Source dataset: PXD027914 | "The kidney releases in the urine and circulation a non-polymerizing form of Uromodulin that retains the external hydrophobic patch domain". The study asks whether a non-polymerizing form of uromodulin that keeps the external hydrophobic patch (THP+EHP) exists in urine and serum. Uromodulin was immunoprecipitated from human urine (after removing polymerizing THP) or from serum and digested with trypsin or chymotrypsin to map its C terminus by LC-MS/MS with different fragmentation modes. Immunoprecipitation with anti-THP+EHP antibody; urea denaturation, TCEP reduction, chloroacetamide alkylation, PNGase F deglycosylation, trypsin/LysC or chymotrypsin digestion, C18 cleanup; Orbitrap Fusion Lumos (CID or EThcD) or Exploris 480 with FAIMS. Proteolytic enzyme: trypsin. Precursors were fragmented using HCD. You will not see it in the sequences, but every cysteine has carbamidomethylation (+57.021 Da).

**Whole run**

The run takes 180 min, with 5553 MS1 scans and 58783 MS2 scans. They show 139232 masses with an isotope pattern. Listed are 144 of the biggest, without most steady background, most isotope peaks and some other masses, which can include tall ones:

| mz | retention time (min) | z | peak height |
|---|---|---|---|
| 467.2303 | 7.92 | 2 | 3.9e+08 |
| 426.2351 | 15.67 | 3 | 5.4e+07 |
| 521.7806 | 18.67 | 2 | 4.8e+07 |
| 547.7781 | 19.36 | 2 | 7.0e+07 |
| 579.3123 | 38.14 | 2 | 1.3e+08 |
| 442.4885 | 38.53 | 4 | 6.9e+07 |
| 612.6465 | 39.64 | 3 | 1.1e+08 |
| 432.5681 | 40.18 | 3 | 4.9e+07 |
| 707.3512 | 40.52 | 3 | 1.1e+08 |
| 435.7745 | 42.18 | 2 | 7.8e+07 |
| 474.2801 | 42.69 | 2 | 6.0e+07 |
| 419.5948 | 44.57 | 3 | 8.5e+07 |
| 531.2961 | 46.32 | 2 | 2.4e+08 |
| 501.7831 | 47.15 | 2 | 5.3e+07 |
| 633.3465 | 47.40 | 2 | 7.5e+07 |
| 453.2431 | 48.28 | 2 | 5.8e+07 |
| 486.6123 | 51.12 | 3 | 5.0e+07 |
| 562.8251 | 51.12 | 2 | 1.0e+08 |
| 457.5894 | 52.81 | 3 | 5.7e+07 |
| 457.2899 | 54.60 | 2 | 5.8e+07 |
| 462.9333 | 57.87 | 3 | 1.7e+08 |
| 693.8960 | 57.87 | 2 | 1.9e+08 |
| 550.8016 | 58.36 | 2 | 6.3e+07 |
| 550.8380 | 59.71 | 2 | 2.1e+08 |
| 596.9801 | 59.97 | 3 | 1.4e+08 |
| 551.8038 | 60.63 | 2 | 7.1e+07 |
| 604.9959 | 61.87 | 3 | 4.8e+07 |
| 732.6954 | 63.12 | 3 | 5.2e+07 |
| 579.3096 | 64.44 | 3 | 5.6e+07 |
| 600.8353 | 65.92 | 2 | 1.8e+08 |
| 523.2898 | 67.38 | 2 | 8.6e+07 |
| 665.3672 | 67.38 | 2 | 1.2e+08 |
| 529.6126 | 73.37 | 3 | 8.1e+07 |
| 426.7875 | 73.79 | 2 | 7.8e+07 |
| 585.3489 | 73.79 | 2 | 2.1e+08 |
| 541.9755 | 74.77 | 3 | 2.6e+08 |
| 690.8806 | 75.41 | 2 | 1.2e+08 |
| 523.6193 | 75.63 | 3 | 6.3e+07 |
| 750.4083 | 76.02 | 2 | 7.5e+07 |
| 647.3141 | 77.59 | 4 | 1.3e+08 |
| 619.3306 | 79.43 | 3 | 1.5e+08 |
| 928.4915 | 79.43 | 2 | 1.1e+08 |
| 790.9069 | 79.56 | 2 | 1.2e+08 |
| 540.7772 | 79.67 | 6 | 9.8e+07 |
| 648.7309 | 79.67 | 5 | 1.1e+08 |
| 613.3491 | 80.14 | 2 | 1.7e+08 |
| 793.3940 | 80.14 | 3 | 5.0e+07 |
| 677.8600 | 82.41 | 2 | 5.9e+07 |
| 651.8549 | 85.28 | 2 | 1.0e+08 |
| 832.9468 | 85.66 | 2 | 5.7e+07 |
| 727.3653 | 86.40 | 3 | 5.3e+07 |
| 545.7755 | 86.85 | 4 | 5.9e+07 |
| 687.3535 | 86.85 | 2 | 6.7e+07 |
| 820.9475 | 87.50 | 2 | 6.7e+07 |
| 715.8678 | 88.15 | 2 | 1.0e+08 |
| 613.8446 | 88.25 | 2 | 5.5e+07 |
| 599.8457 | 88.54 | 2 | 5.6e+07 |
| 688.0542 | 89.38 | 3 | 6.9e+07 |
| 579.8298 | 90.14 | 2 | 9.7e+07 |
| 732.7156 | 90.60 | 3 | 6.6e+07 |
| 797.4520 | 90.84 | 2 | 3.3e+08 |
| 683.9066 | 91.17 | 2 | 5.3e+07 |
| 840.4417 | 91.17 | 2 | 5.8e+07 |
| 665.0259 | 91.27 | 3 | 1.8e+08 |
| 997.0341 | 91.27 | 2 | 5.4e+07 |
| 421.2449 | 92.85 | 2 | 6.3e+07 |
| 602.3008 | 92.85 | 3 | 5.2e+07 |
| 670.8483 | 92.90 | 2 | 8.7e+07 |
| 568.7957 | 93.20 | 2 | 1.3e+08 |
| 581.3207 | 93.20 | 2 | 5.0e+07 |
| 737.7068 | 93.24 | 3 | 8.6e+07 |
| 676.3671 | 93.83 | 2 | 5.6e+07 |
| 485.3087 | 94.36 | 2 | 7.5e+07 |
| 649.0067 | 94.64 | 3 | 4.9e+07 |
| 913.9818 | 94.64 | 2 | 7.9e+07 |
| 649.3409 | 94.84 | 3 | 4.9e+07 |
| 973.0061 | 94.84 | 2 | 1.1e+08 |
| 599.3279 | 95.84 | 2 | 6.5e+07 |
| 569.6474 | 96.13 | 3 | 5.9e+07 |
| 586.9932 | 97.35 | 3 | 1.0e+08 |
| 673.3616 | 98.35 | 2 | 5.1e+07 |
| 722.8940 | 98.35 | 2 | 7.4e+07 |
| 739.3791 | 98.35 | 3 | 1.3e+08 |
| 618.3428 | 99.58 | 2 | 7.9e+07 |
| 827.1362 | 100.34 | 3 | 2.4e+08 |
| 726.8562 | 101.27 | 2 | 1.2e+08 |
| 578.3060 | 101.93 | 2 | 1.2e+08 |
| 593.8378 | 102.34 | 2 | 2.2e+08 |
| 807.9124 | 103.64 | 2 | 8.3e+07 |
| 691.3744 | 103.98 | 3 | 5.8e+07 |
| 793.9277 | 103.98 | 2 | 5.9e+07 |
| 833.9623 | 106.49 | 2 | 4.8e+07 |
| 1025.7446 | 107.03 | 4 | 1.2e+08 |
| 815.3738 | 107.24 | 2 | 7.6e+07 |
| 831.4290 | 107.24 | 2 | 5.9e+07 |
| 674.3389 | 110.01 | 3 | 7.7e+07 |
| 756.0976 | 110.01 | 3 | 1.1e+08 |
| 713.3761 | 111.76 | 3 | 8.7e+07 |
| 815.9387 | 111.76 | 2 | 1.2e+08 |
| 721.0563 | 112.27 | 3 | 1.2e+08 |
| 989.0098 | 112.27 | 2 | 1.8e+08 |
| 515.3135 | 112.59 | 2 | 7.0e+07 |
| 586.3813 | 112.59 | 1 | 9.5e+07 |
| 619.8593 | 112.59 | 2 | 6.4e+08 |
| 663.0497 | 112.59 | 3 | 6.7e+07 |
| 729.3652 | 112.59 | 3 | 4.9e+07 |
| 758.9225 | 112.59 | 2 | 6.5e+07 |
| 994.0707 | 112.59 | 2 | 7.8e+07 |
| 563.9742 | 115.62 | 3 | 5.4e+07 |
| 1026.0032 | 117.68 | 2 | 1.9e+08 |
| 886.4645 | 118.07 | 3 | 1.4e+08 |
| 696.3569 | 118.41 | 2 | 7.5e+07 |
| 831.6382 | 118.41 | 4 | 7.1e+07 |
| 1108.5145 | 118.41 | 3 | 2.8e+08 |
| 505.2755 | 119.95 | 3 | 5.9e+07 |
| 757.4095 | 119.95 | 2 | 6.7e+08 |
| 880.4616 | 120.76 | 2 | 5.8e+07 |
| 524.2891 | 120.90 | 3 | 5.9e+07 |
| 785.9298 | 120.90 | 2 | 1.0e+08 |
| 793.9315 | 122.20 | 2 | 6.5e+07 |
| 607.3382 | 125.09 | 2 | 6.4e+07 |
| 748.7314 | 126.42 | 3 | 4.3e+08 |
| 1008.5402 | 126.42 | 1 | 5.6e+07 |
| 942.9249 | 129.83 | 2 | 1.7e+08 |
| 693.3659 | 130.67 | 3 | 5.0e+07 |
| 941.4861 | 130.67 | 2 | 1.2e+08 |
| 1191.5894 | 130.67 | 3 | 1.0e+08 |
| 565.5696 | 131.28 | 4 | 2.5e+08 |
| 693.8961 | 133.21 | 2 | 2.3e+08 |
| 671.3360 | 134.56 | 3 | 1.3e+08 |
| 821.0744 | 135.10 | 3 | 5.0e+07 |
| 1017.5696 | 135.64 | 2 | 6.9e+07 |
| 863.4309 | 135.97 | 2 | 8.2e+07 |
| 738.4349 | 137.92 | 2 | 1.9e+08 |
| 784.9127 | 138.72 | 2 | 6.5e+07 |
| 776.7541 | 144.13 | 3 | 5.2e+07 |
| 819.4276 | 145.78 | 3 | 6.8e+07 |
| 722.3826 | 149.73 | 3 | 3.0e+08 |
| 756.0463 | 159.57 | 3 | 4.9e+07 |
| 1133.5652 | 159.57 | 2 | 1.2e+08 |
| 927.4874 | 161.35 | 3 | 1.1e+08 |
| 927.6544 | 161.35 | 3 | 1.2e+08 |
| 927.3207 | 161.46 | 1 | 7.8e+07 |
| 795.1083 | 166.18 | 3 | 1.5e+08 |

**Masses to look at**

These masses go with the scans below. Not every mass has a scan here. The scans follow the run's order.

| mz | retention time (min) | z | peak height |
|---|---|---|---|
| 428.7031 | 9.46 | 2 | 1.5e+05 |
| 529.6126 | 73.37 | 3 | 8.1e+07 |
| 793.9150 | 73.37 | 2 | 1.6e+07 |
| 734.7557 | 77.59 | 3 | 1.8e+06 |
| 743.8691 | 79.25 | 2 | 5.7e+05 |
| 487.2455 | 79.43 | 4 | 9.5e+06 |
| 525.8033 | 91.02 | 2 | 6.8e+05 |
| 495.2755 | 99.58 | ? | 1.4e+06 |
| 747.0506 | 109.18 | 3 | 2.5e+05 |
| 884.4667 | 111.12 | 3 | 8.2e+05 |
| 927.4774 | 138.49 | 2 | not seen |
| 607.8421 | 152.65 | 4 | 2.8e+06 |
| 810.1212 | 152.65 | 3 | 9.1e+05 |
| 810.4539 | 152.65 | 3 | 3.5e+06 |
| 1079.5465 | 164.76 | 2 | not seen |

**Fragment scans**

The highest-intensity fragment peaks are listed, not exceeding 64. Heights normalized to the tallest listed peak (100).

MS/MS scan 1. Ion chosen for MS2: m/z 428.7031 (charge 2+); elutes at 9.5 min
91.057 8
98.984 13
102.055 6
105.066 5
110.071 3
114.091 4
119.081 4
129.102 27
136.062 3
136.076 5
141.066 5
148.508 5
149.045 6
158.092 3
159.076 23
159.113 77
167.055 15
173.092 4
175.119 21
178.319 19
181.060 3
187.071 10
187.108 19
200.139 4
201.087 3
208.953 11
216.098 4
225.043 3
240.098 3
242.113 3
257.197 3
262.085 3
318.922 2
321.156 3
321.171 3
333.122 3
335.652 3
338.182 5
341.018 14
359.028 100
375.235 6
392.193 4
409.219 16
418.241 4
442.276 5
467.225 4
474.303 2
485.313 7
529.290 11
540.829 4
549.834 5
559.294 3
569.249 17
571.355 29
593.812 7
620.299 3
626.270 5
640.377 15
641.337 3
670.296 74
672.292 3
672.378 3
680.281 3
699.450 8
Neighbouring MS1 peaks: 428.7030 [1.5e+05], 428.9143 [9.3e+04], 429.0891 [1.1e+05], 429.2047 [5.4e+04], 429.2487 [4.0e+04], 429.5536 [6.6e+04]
Assignments: y1 = 175.119, y2 = 338.182, y3 = 409.219, y4 = 569.249, y5 = 670.296, y5 2+ = 335.652, b2 = 187.108, y1-NH3 = 158.092, y2-NH3 = 321.156, y3-NH3 = 392.193, a2 = 159.113, int. TCA = 333.122, imm. Y = 136.076
Ranked matches:
#1 SVTCAYR (very high)

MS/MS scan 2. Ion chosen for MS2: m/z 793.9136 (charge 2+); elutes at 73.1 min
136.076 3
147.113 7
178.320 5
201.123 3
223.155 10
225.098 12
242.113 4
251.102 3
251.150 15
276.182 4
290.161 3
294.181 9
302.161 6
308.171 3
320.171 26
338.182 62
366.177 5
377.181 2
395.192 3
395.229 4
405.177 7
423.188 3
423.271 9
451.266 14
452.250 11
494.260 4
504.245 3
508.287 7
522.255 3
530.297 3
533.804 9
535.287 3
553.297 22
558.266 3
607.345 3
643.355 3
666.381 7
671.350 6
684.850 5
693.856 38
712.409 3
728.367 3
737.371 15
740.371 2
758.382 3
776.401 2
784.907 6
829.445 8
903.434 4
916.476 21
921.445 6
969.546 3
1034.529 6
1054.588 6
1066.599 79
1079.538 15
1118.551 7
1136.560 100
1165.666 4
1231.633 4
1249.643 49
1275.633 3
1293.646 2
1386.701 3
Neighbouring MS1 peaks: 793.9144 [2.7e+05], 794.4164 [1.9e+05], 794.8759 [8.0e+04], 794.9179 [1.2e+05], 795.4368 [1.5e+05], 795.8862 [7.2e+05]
Assignments: y1 = 147.113, y2 = 294.181, y3 = 395.229, y4 = 452.250, y5 = 553.297, y6 = 666.381, y7 = 829.445, y8 = 916.476, y9 = 1079.538, y10 = 1136.560, y11 = 1249.643, y12 = 1386.701, y12 2+ = 693.856, y13 2+ = 737.371, b2 = 201.123, b3 = 338.182, b4 = 451.266, b5 = 508.287, b6 = 671.350, b7 = 758.382, b8 = 921.445, b9 = 1034.529, b12 = 1293.646, y5-H2O = 535.287, y10-H2O = 1118.551, y11-H2O = 1231.633, y12-H2O 2+ = 684.850, y13-H2O 2+ = 728.367, b3-H2O = 320.171, b7-H2O = 740.371, b8-H2O = 903.434, b12-H2O = 1275.633, a4 = 423.271, a6 = 643.355, parent-H2O 2+ = 784.907, int. HL-CO = 223.155, int. SH = 225.098, int. YS = 251.102, int. HL = 251.150, int. HLG = 308.171, imm. Y = 136.076
Ranked matches:
#1 ISHLGYSYITGTFK (very high)

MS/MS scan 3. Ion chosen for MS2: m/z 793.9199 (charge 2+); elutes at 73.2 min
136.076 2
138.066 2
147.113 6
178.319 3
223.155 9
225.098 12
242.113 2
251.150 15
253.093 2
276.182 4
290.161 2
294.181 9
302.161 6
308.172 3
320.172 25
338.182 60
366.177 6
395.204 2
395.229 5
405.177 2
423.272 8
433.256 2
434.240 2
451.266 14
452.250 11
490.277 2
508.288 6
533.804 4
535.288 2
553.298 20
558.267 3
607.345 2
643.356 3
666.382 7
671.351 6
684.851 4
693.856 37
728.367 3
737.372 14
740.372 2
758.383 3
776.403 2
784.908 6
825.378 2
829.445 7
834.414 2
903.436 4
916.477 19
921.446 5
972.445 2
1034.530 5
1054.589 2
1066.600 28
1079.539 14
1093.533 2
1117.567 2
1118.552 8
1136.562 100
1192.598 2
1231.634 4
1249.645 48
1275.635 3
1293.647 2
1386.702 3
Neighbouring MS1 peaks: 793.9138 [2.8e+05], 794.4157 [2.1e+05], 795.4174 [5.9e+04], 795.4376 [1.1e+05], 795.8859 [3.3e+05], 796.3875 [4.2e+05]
Same precursor as scan 2 and at about the same time. Shared peaks include scan 2's y7, y8, y9, y10, y11, y12, y12 2+ and y13 2+.
Assignments: y1 = 147.113, y2 = 294.181, y3 = 395.229, y4 = 452.250, y5 = 553.298, y6 = 666.382, y7 = 829.445, y8 = 916.477, y9 = 1079.539, y10 = 1136.562, y11 = 1249.645, y12 = 1386.702, y12 2+ = 693.856, y13 2+ = 737.372, b3 = 338.182, b4 = 451.266, b5 = 508.288, b6 = 671.351, b7 = 758.383, b8 = 921.446, b9 = 1034.530, b11 = 1192.598, b12 = 1293.647, y4-H2O = 434.240, y5-H2O = 535.288, y10-H2O = 1118.552, y11-H2O = 1231.634, y12-H2O 2+ = 684.851, y13-H2O 2+ = 728.367, b3-H2O = 320.172, b4-H2O = 433.256, b5-H2O = 490.277, b7-H2O = 740.372, b8-H2O = 903.436, b10-H2O = 1117.567, b12-H2O = 1275.635, a4 = 423.272, a6 = 643.356, parent-H2O 2+ = 784.908, int. HL-CO = 223.155, int. SH = 225.098, int. HL = 251.150, int. HLG = 308.172, int. SHLG = 395.204, imm. Y = 136.076
Ranked matches:
#1 ISHLGYSYITGTFK (high)

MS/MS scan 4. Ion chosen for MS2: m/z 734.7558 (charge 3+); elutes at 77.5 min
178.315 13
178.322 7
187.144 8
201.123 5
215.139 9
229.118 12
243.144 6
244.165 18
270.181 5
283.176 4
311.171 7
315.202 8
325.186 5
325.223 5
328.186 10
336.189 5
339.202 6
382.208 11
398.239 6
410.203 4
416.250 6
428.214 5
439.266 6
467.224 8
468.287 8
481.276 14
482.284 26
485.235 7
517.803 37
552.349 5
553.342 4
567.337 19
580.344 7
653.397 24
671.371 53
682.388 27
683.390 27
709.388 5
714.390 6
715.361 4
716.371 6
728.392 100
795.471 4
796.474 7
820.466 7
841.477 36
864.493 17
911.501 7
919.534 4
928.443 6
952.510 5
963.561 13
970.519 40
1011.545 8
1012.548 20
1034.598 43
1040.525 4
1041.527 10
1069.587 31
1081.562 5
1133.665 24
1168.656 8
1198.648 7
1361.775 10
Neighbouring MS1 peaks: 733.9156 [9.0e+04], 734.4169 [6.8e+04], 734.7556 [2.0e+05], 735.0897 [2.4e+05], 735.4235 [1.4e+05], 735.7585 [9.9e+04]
Assignments: y2 = 244.165, y3 = 315.202, y4 = 416.250, y7 = 671.371, y7 2+ = 336.189, y8 = 728.392, y9 = 841.477, y10 = 970.519, y11 = 1069.587, y12 = 1168.656, b2 = 215.139, b6 = 653.397, b9 = 864.493, b10 = 963.561, b10 2+ = 482.284, b11 = 1034.598, b11 2+ = 517.803, b12 = 1133.665, b12 2+ = 567.337, b14 = 1361.775, y4-H2O = 398.239, y10-H2O = 952.510, b3-H2O = 311.171, b4-H2O = 439.266, a2 = 187.144, int. VE-CO = 201.123, int. VE = 229.118, int. NK = 243.144, int. VAV = 270.181, int. KPV = 325.223, int. VVE = 328.186, int. PGGVA = 382.208, int. PSATA = 428.214, int. PGGVAV = 481.276
Ranked matches:
#1 TLNKPVPGGVAVVELGPSATAPK (very high)

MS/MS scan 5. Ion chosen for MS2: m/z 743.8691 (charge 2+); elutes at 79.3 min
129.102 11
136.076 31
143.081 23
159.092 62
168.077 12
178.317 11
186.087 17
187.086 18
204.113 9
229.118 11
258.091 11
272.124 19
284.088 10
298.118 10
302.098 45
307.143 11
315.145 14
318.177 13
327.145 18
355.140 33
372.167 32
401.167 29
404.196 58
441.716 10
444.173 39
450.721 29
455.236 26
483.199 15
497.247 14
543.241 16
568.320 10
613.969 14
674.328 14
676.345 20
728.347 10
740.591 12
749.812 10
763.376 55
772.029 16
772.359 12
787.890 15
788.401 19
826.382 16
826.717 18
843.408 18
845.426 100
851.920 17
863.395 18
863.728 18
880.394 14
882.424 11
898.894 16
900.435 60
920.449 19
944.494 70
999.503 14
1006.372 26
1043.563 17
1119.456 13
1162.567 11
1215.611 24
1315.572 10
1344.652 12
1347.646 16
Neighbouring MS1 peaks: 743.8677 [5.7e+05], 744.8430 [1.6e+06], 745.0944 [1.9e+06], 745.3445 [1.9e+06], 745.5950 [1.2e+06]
Assignments: y3 = 318.177, y4 = 455.236, y5 = 568.320, y7 = 788.401, y8 = 845.426, y9 = 944.494, y10 = 1043.563, y12 = 1215.611, y13 = 1344.652, b1 = 143.081, b2 = 272.124, b4 = 444.173, b5 = 543.241, y1-H2O = 129.102, int. EGD-H2O = 284.088, int. EGD = 302.098, int. EGDV = 401.167, imm. Y = 136.076
Ranked matches:
#1 [Carbamyl]-VEGDVVGGYLHGNK (high)

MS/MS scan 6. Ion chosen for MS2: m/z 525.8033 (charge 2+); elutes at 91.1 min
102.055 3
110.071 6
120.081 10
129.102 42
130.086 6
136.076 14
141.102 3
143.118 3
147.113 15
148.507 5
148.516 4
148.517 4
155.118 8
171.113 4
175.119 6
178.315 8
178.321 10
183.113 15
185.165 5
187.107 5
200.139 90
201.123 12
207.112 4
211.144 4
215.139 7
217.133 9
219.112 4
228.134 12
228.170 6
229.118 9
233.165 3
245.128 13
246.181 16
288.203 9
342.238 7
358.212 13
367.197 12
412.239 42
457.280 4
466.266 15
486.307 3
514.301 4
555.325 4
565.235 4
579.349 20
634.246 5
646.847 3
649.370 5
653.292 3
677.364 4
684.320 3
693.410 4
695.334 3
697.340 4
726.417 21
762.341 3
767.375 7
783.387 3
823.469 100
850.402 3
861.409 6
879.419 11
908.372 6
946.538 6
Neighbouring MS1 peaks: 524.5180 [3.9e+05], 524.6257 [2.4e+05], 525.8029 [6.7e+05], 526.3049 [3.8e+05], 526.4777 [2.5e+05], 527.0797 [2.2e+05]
Assignments: y1 = 147.113, y3 = 367.197, y4 = 466.266, y5 = 579.349, y6 = 726.417, y7 = 823.469, y7 2+ = 412.239, b2 = 228.134, y1-H2O = 129.102, y1-NH3 = 130.086, a2 = 200.139, int. LP = 211.144, int. PF-CO = 217.133, int. PF = 245.128, int. LPF = 358.212, int. PFIV = 457.280, int. PFIVG = 514.301, int. PFIVGY = 677.364, imm. F = 120.081, imm. Y = 136.076
Ranked matches:
#1 NLPFIVGYK (very high)

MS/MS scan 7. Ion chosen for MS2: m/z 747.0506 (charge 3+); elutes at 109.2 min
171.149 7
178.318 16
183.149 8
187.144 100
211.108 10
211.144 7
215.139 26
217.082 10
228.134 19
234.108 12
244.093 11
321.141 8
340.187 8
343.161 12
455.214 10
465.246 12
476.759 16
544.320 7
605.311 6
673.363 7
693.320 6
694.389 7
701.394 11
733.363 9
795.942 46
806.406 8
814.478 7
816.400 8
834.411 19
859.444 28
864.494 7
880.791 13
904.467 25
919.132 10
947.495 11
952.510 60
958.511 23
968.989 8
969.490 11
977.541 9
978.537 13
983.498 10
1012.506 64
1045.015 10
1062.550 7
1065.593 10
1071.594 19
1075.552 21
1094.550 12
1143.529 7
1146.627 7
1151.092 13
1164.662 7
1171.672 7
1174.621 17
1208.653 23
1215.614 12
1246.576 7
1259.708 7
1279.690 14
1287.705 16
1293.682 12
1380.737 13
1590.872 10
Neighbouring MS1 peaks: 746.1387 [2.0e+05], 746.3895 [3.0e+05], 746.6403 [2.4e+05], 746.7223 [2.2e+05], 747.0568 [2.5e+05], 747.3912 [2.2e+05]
Assignments: no assignments
Ranked matches: none found
Seems to contain ions of: TLSEGCPLTAHLVWEQLQR/3 at m/z 746.72, with b2 = 215.139, y4 = 544.320, y5 = 673.363, y6 = 859.444, y7 = 958.511, y8 = 1071.594, y9 = 1208.653, y10 = 1279.690, y11 = 1380.737, y13 = 1590.872

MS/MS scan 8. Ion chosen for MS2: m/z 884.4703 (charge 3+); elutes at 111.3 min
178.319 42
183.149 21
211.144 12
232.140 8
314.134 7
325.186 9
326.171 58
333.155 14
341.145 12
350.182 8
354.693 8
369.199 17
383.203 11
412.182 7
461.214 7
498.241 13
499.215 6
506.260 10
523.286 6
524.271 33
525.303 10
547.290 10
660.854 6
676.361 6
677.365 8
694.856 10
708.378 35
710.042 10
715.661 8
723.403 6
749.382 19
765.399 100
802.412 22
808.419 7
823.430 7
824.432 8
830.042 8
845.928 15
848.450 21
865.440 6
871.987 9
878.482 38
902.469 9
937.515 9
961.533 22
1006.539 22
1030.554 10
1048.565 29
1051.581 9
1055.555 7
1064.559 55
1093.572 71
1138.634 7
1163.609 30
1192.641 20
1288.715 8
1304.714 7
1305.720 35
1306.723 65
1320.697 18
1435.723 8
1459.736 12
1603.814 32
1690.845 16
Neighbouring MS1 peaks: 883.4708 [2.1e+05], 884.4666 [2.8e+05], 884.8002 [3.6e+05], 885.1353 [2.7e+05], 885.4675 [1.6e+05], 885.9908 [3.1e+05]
Assignments: y2 = 232.140, y3 = 369.199, y4 = 498.241, y6 = 708.378, y6 2+ = 354.693, y7 = 765.399, y7 2+ = 383.203, y8 = 878.482, y9 = 1006.539, y10 = 1093.572, y10 2+ = 547.290, y11 = 1192.641, y13 = 1320.697, y13 2+ = 660.854, y14 = 1435.723, y16 = 1603.814, y16 2+ = 802.412, y17 = 1690.845, y17 2+ = 845.928, y18 2+ = 902.469, y22 2+ = 1064.559, y24 2+ = 1163.609, b2 = 211.144, b3 = 326.171, b5 = 524.271, b8 = 749.382, b9 = 848.450, b10 = 961.533, b11 = 1048.565, b16 = 1459.736, y22-H2O 2+ = 1055.555, b5-H2O = 506.260, b11-H2O = 1030.554, a2 = 183.149, int. DPT = 314.134, int. PGAV = 325.186, int. PADG = 341.145, int. PADGA = 412.182, int. PTPGAV = 523.286, int. PGAVLS = 525.303
Ranked matches:
#1 PLDPTPGAVLSPADGAVSQLGPIEHGR (high)

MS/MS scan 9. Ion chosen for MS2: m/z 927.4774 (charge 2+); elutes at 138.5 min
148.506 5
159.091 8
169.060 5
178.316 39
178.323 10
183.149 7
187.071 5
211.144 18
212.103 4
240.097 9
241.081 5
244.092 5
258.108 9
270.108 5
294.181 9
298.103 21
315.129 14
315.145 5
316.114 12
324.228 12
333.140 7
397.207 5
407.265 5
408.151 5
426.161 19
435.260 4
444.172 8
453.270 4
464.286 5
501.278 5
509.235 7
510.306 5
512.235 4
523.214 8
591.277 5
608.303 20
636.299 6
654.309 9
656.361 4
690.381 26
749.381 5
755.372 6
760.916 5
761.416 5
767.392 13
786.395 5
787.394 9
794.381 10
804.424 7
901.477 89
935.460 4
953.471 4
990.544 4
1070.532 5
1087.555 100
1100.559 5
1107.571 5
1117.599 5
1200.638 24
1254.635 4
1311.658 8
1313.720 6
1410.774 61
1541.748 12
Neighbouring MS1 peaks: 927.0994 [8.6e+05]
Assignments: y2 = 294.181, y4 = 464.286, y6 = 690.381, y7 = 804.424, y8 = 901.477, y9 = 1087.555, y10 = 1200.638, y11 = 1313.720, y12 = 1410.774, b2 = 187.071, b3 = 316.114, b4 = 444.172, b6 = 654.309, b7 = 767.392, b8 = 953.471, y7-NH3 = 787.394, y9-NH3 = 1070.532, y13-H2O 2+ = 760.916, b2-H2O = 169.060, b3-H2O = 298.103, b4-H2O = 426.161, b5-H2O = 523.214, b6-H2O = 636.299, b7-H2O = 749.381, b8-H2O = 935.460, int. PL-CO = 183.149, int. PL = 211.144, int. PN = 212.103, int. EQ-H2O = 240.097, int. EQ = 258.108, int. GEQ = 315.129, int. PLI = 324.228, int. PEAV = 397.207, int. PNPEA = 509.235, int. PLIW = 510.306, int. PNPEAV = 608.303, imm. W = 159.091, y13-H2O 2+ isotope = 761.416
Ranked matches:
#1 EGEQPLIWPNPEAVFK (very high)

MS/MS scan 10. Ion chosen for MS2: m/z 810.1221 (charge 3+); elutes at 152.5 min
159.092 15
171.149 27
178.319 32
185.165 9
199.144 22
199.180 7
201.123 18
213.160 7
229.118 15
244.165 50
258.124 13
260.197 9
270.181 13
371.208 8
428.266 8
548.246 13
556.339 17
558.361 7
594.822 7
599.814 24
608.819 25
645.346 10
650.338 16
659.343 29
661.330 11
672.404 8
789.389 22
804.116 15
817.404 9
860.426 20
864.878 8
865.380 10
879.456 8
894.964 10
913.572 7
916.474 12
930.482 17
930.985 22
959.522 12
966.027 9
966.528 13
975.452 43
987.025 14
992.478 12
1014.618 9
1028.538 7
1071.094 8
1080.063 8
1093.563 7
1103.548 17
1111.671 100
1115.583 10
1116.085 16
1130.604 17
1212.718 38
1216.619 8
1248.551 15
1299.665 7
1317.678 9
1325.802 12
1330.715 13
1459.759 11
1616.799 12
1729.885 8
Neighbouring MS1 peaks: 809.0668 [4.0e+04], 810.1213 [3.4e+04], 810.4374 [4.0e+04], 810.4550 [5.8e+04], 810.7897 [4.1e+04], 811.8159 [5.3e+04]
Assignments: y2 = 260.197, y5 = 558.361, y8 = 913.572, y9 = 1014.618, y10 = 1111.671, y10 2+ = 556.339, y11 = 1212.718, y12 = 1325.802, b4 = 548.246, b5 = 661.330, b6 = 789.389, b7 = 860.426, b8 = 975.452, b9 = 1103.548, b10 2+ = 608.819, b11 = 1317.678, b11 2+ = 659.343, b15 2+ = 879.456, b18 2+ = 1028.538, b10-H2O 2+ = 599.814, b11-H2O = 1299.665, b11-H2O 2+ = 650.338, parent-H2O 3+ = 804.116, int. DI-CO = 201.123, int. DI = 229.118
Ranked matches:
#1 ERFDIQADKLTPTELLNALLK (very high)
Another precursor seems to contribute: VVAWLASEIESLTLVDTNKDPK/3 at m/z 810.10, with b2 = 199.144, y2 = 244.165, b3 = 270.181, y7 = 817.404, y8 = 916.474, y10 = 1130.604, y12 = 1330.715, y13 = 1459.759

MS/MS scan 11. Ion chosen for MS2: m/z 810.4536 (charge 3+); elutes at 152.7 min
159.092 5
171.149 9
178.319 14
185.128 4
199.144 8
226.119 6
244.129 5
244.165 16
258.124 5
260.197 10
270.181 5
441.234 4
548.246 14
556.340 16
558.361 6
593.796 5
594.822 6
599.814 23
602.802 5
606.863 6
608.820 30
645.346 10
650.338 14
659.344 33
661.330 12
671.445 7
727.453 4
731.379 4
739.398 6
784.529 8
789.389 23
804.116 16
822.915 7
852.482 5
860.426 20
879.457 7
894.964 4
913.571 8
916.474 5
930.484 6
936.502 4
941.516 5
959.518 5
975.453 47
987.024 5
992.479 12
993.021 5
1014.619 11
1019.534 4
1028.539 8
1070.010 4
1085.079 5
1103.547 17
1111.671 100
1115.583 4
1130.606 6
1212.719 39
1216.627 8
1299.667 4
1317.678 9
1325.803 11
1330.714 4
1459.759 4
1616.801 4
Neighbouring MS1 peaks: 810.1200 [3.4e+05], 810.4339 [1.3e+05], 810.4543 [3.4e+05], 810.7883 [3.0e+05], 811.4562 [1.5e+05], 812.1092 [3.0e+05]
Assignments: y2 = 260.197, y5 = 558.361, y6 = 671.445, y7 = 784.529, y8 = 913.571, y9 = 1014.619, y10 = 1111.671, y10 2+ = 556.340, y11 = 1212.719, y11 2+ = 606.863, y12 = 1325.803, y13 2+ = 727.453, b4 = 548.246, b5 = 661.330, b6 = 789.389, b7 = 860.426, b8 = 975.453, b9 = 1103.547, b10 = 1216.627, b10 2+ = 608.820, b11 = 1317.678, b11 2+ = 659.344, b14 2+ = 822.915, b15 2+ = 879.457, b17 2+ = 993.021, b18 2+ = 1028.539, b19 2+ = 1085.079, b10-H2O 2+ = 599.814, b11-H2O = 1299.667, b11-H2O 2+ = 650.338, b18-H2O 2+ = 1019.534, parent-H2O 3+ = 804.116, int. AL = 185.128, int. DK = 244.129, int. PTEL = 441.234
Ranked matches:
#1 ERFDIQADKLTPTELLNALLK as its M+1 isotope (very high)

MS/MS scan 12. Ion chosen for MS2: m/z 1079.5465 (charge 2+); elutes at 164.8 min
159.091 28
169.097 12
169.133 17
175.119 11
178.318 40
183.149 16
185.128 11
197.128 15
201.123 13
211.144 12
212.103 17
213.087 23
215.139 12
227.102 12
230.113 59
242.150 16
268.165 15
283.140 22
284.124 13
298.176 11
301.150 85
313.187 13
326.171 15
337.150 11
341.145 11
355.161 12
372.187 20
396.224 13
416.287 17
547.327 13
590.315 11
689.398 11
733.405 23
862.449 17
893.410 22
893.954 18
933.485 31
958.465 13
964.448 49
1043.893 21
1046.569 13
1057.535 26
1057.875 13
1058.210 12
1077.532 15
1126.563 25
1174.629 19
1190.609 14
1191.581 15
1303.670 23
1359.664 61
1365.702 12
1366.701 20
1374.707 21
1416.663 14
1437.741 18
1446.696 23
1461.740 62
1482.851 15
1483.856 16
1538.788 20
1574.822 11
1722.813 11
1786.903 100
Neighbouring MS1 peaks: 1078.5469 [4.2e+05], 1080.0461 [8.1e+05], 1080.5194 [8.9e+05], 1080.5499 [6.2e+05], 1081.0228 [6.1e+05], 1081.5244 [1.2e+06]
Assignments: y4 = 416.287, y5 = 547.327, y6 = 733.405, y7 = 862.449, y8 = 933.485, y9 = 1046.569, y10 = 1174.629, y11 = 1303.670, y12 = 1374.707, y13 = 1461.740, y14 = 1574.822, y16 = 1786.903, y16 2+ = 893.954, b2 = 230.113, b3 = 301.150, b4 = 372.187, b2-H2O = 212.103, b2-NH3 = 213.087, b3-H2O = 283.140, b3-NH3 = 284.124, b4-NH3 = 355.161, int. AP = 169.097, int. LA = 185.128, int. IS = 201.123, int. QL = 242.150, int. QLA = 313.187, int. PDI = 326.171, imm. W = 159.091
Ranked matches:
#1 TQAAPDISAEQLAEWMGVLK (very high)

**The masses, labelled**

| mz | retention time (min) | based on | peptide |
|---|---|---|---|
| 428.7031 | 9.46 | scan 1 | SVTCAYR |
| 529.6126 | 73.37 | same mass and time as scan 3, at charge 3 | ISHLGYSYITGTFK |
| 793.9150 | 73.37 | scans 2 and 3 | ISHLGYSYITGTFK |
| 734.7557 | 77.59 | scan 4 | TLNKPVPGGVAVVELGPSATAPK |
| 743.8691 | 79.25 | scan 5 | [Carbamyl]-VEGDVVGGYLHGNK |
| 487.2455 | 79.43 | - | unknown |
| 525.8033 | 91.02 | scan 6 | NLPFIVGYK |
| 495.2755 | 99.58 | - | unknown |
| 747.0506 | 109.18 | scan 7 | unknown |
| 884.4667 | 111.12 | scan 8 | PLDPTPGAVLSPADGAVSQLGPIEHGR |
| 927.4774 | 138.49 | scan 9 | EGEQPLIWPNPEAVFK |
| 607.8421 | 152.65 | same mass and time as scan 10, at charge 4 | ERFDIQADKLTPTELLNALLK |
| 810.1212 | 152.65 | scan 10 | ERFDIQADKLTPTELLNALLK |
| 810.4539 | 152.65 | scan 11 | ERFDIQADKLTPTELLNALLK as its M+1 isotope |
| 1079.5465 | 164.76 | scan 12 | TQAAPDISAEQLAEWMGVLK |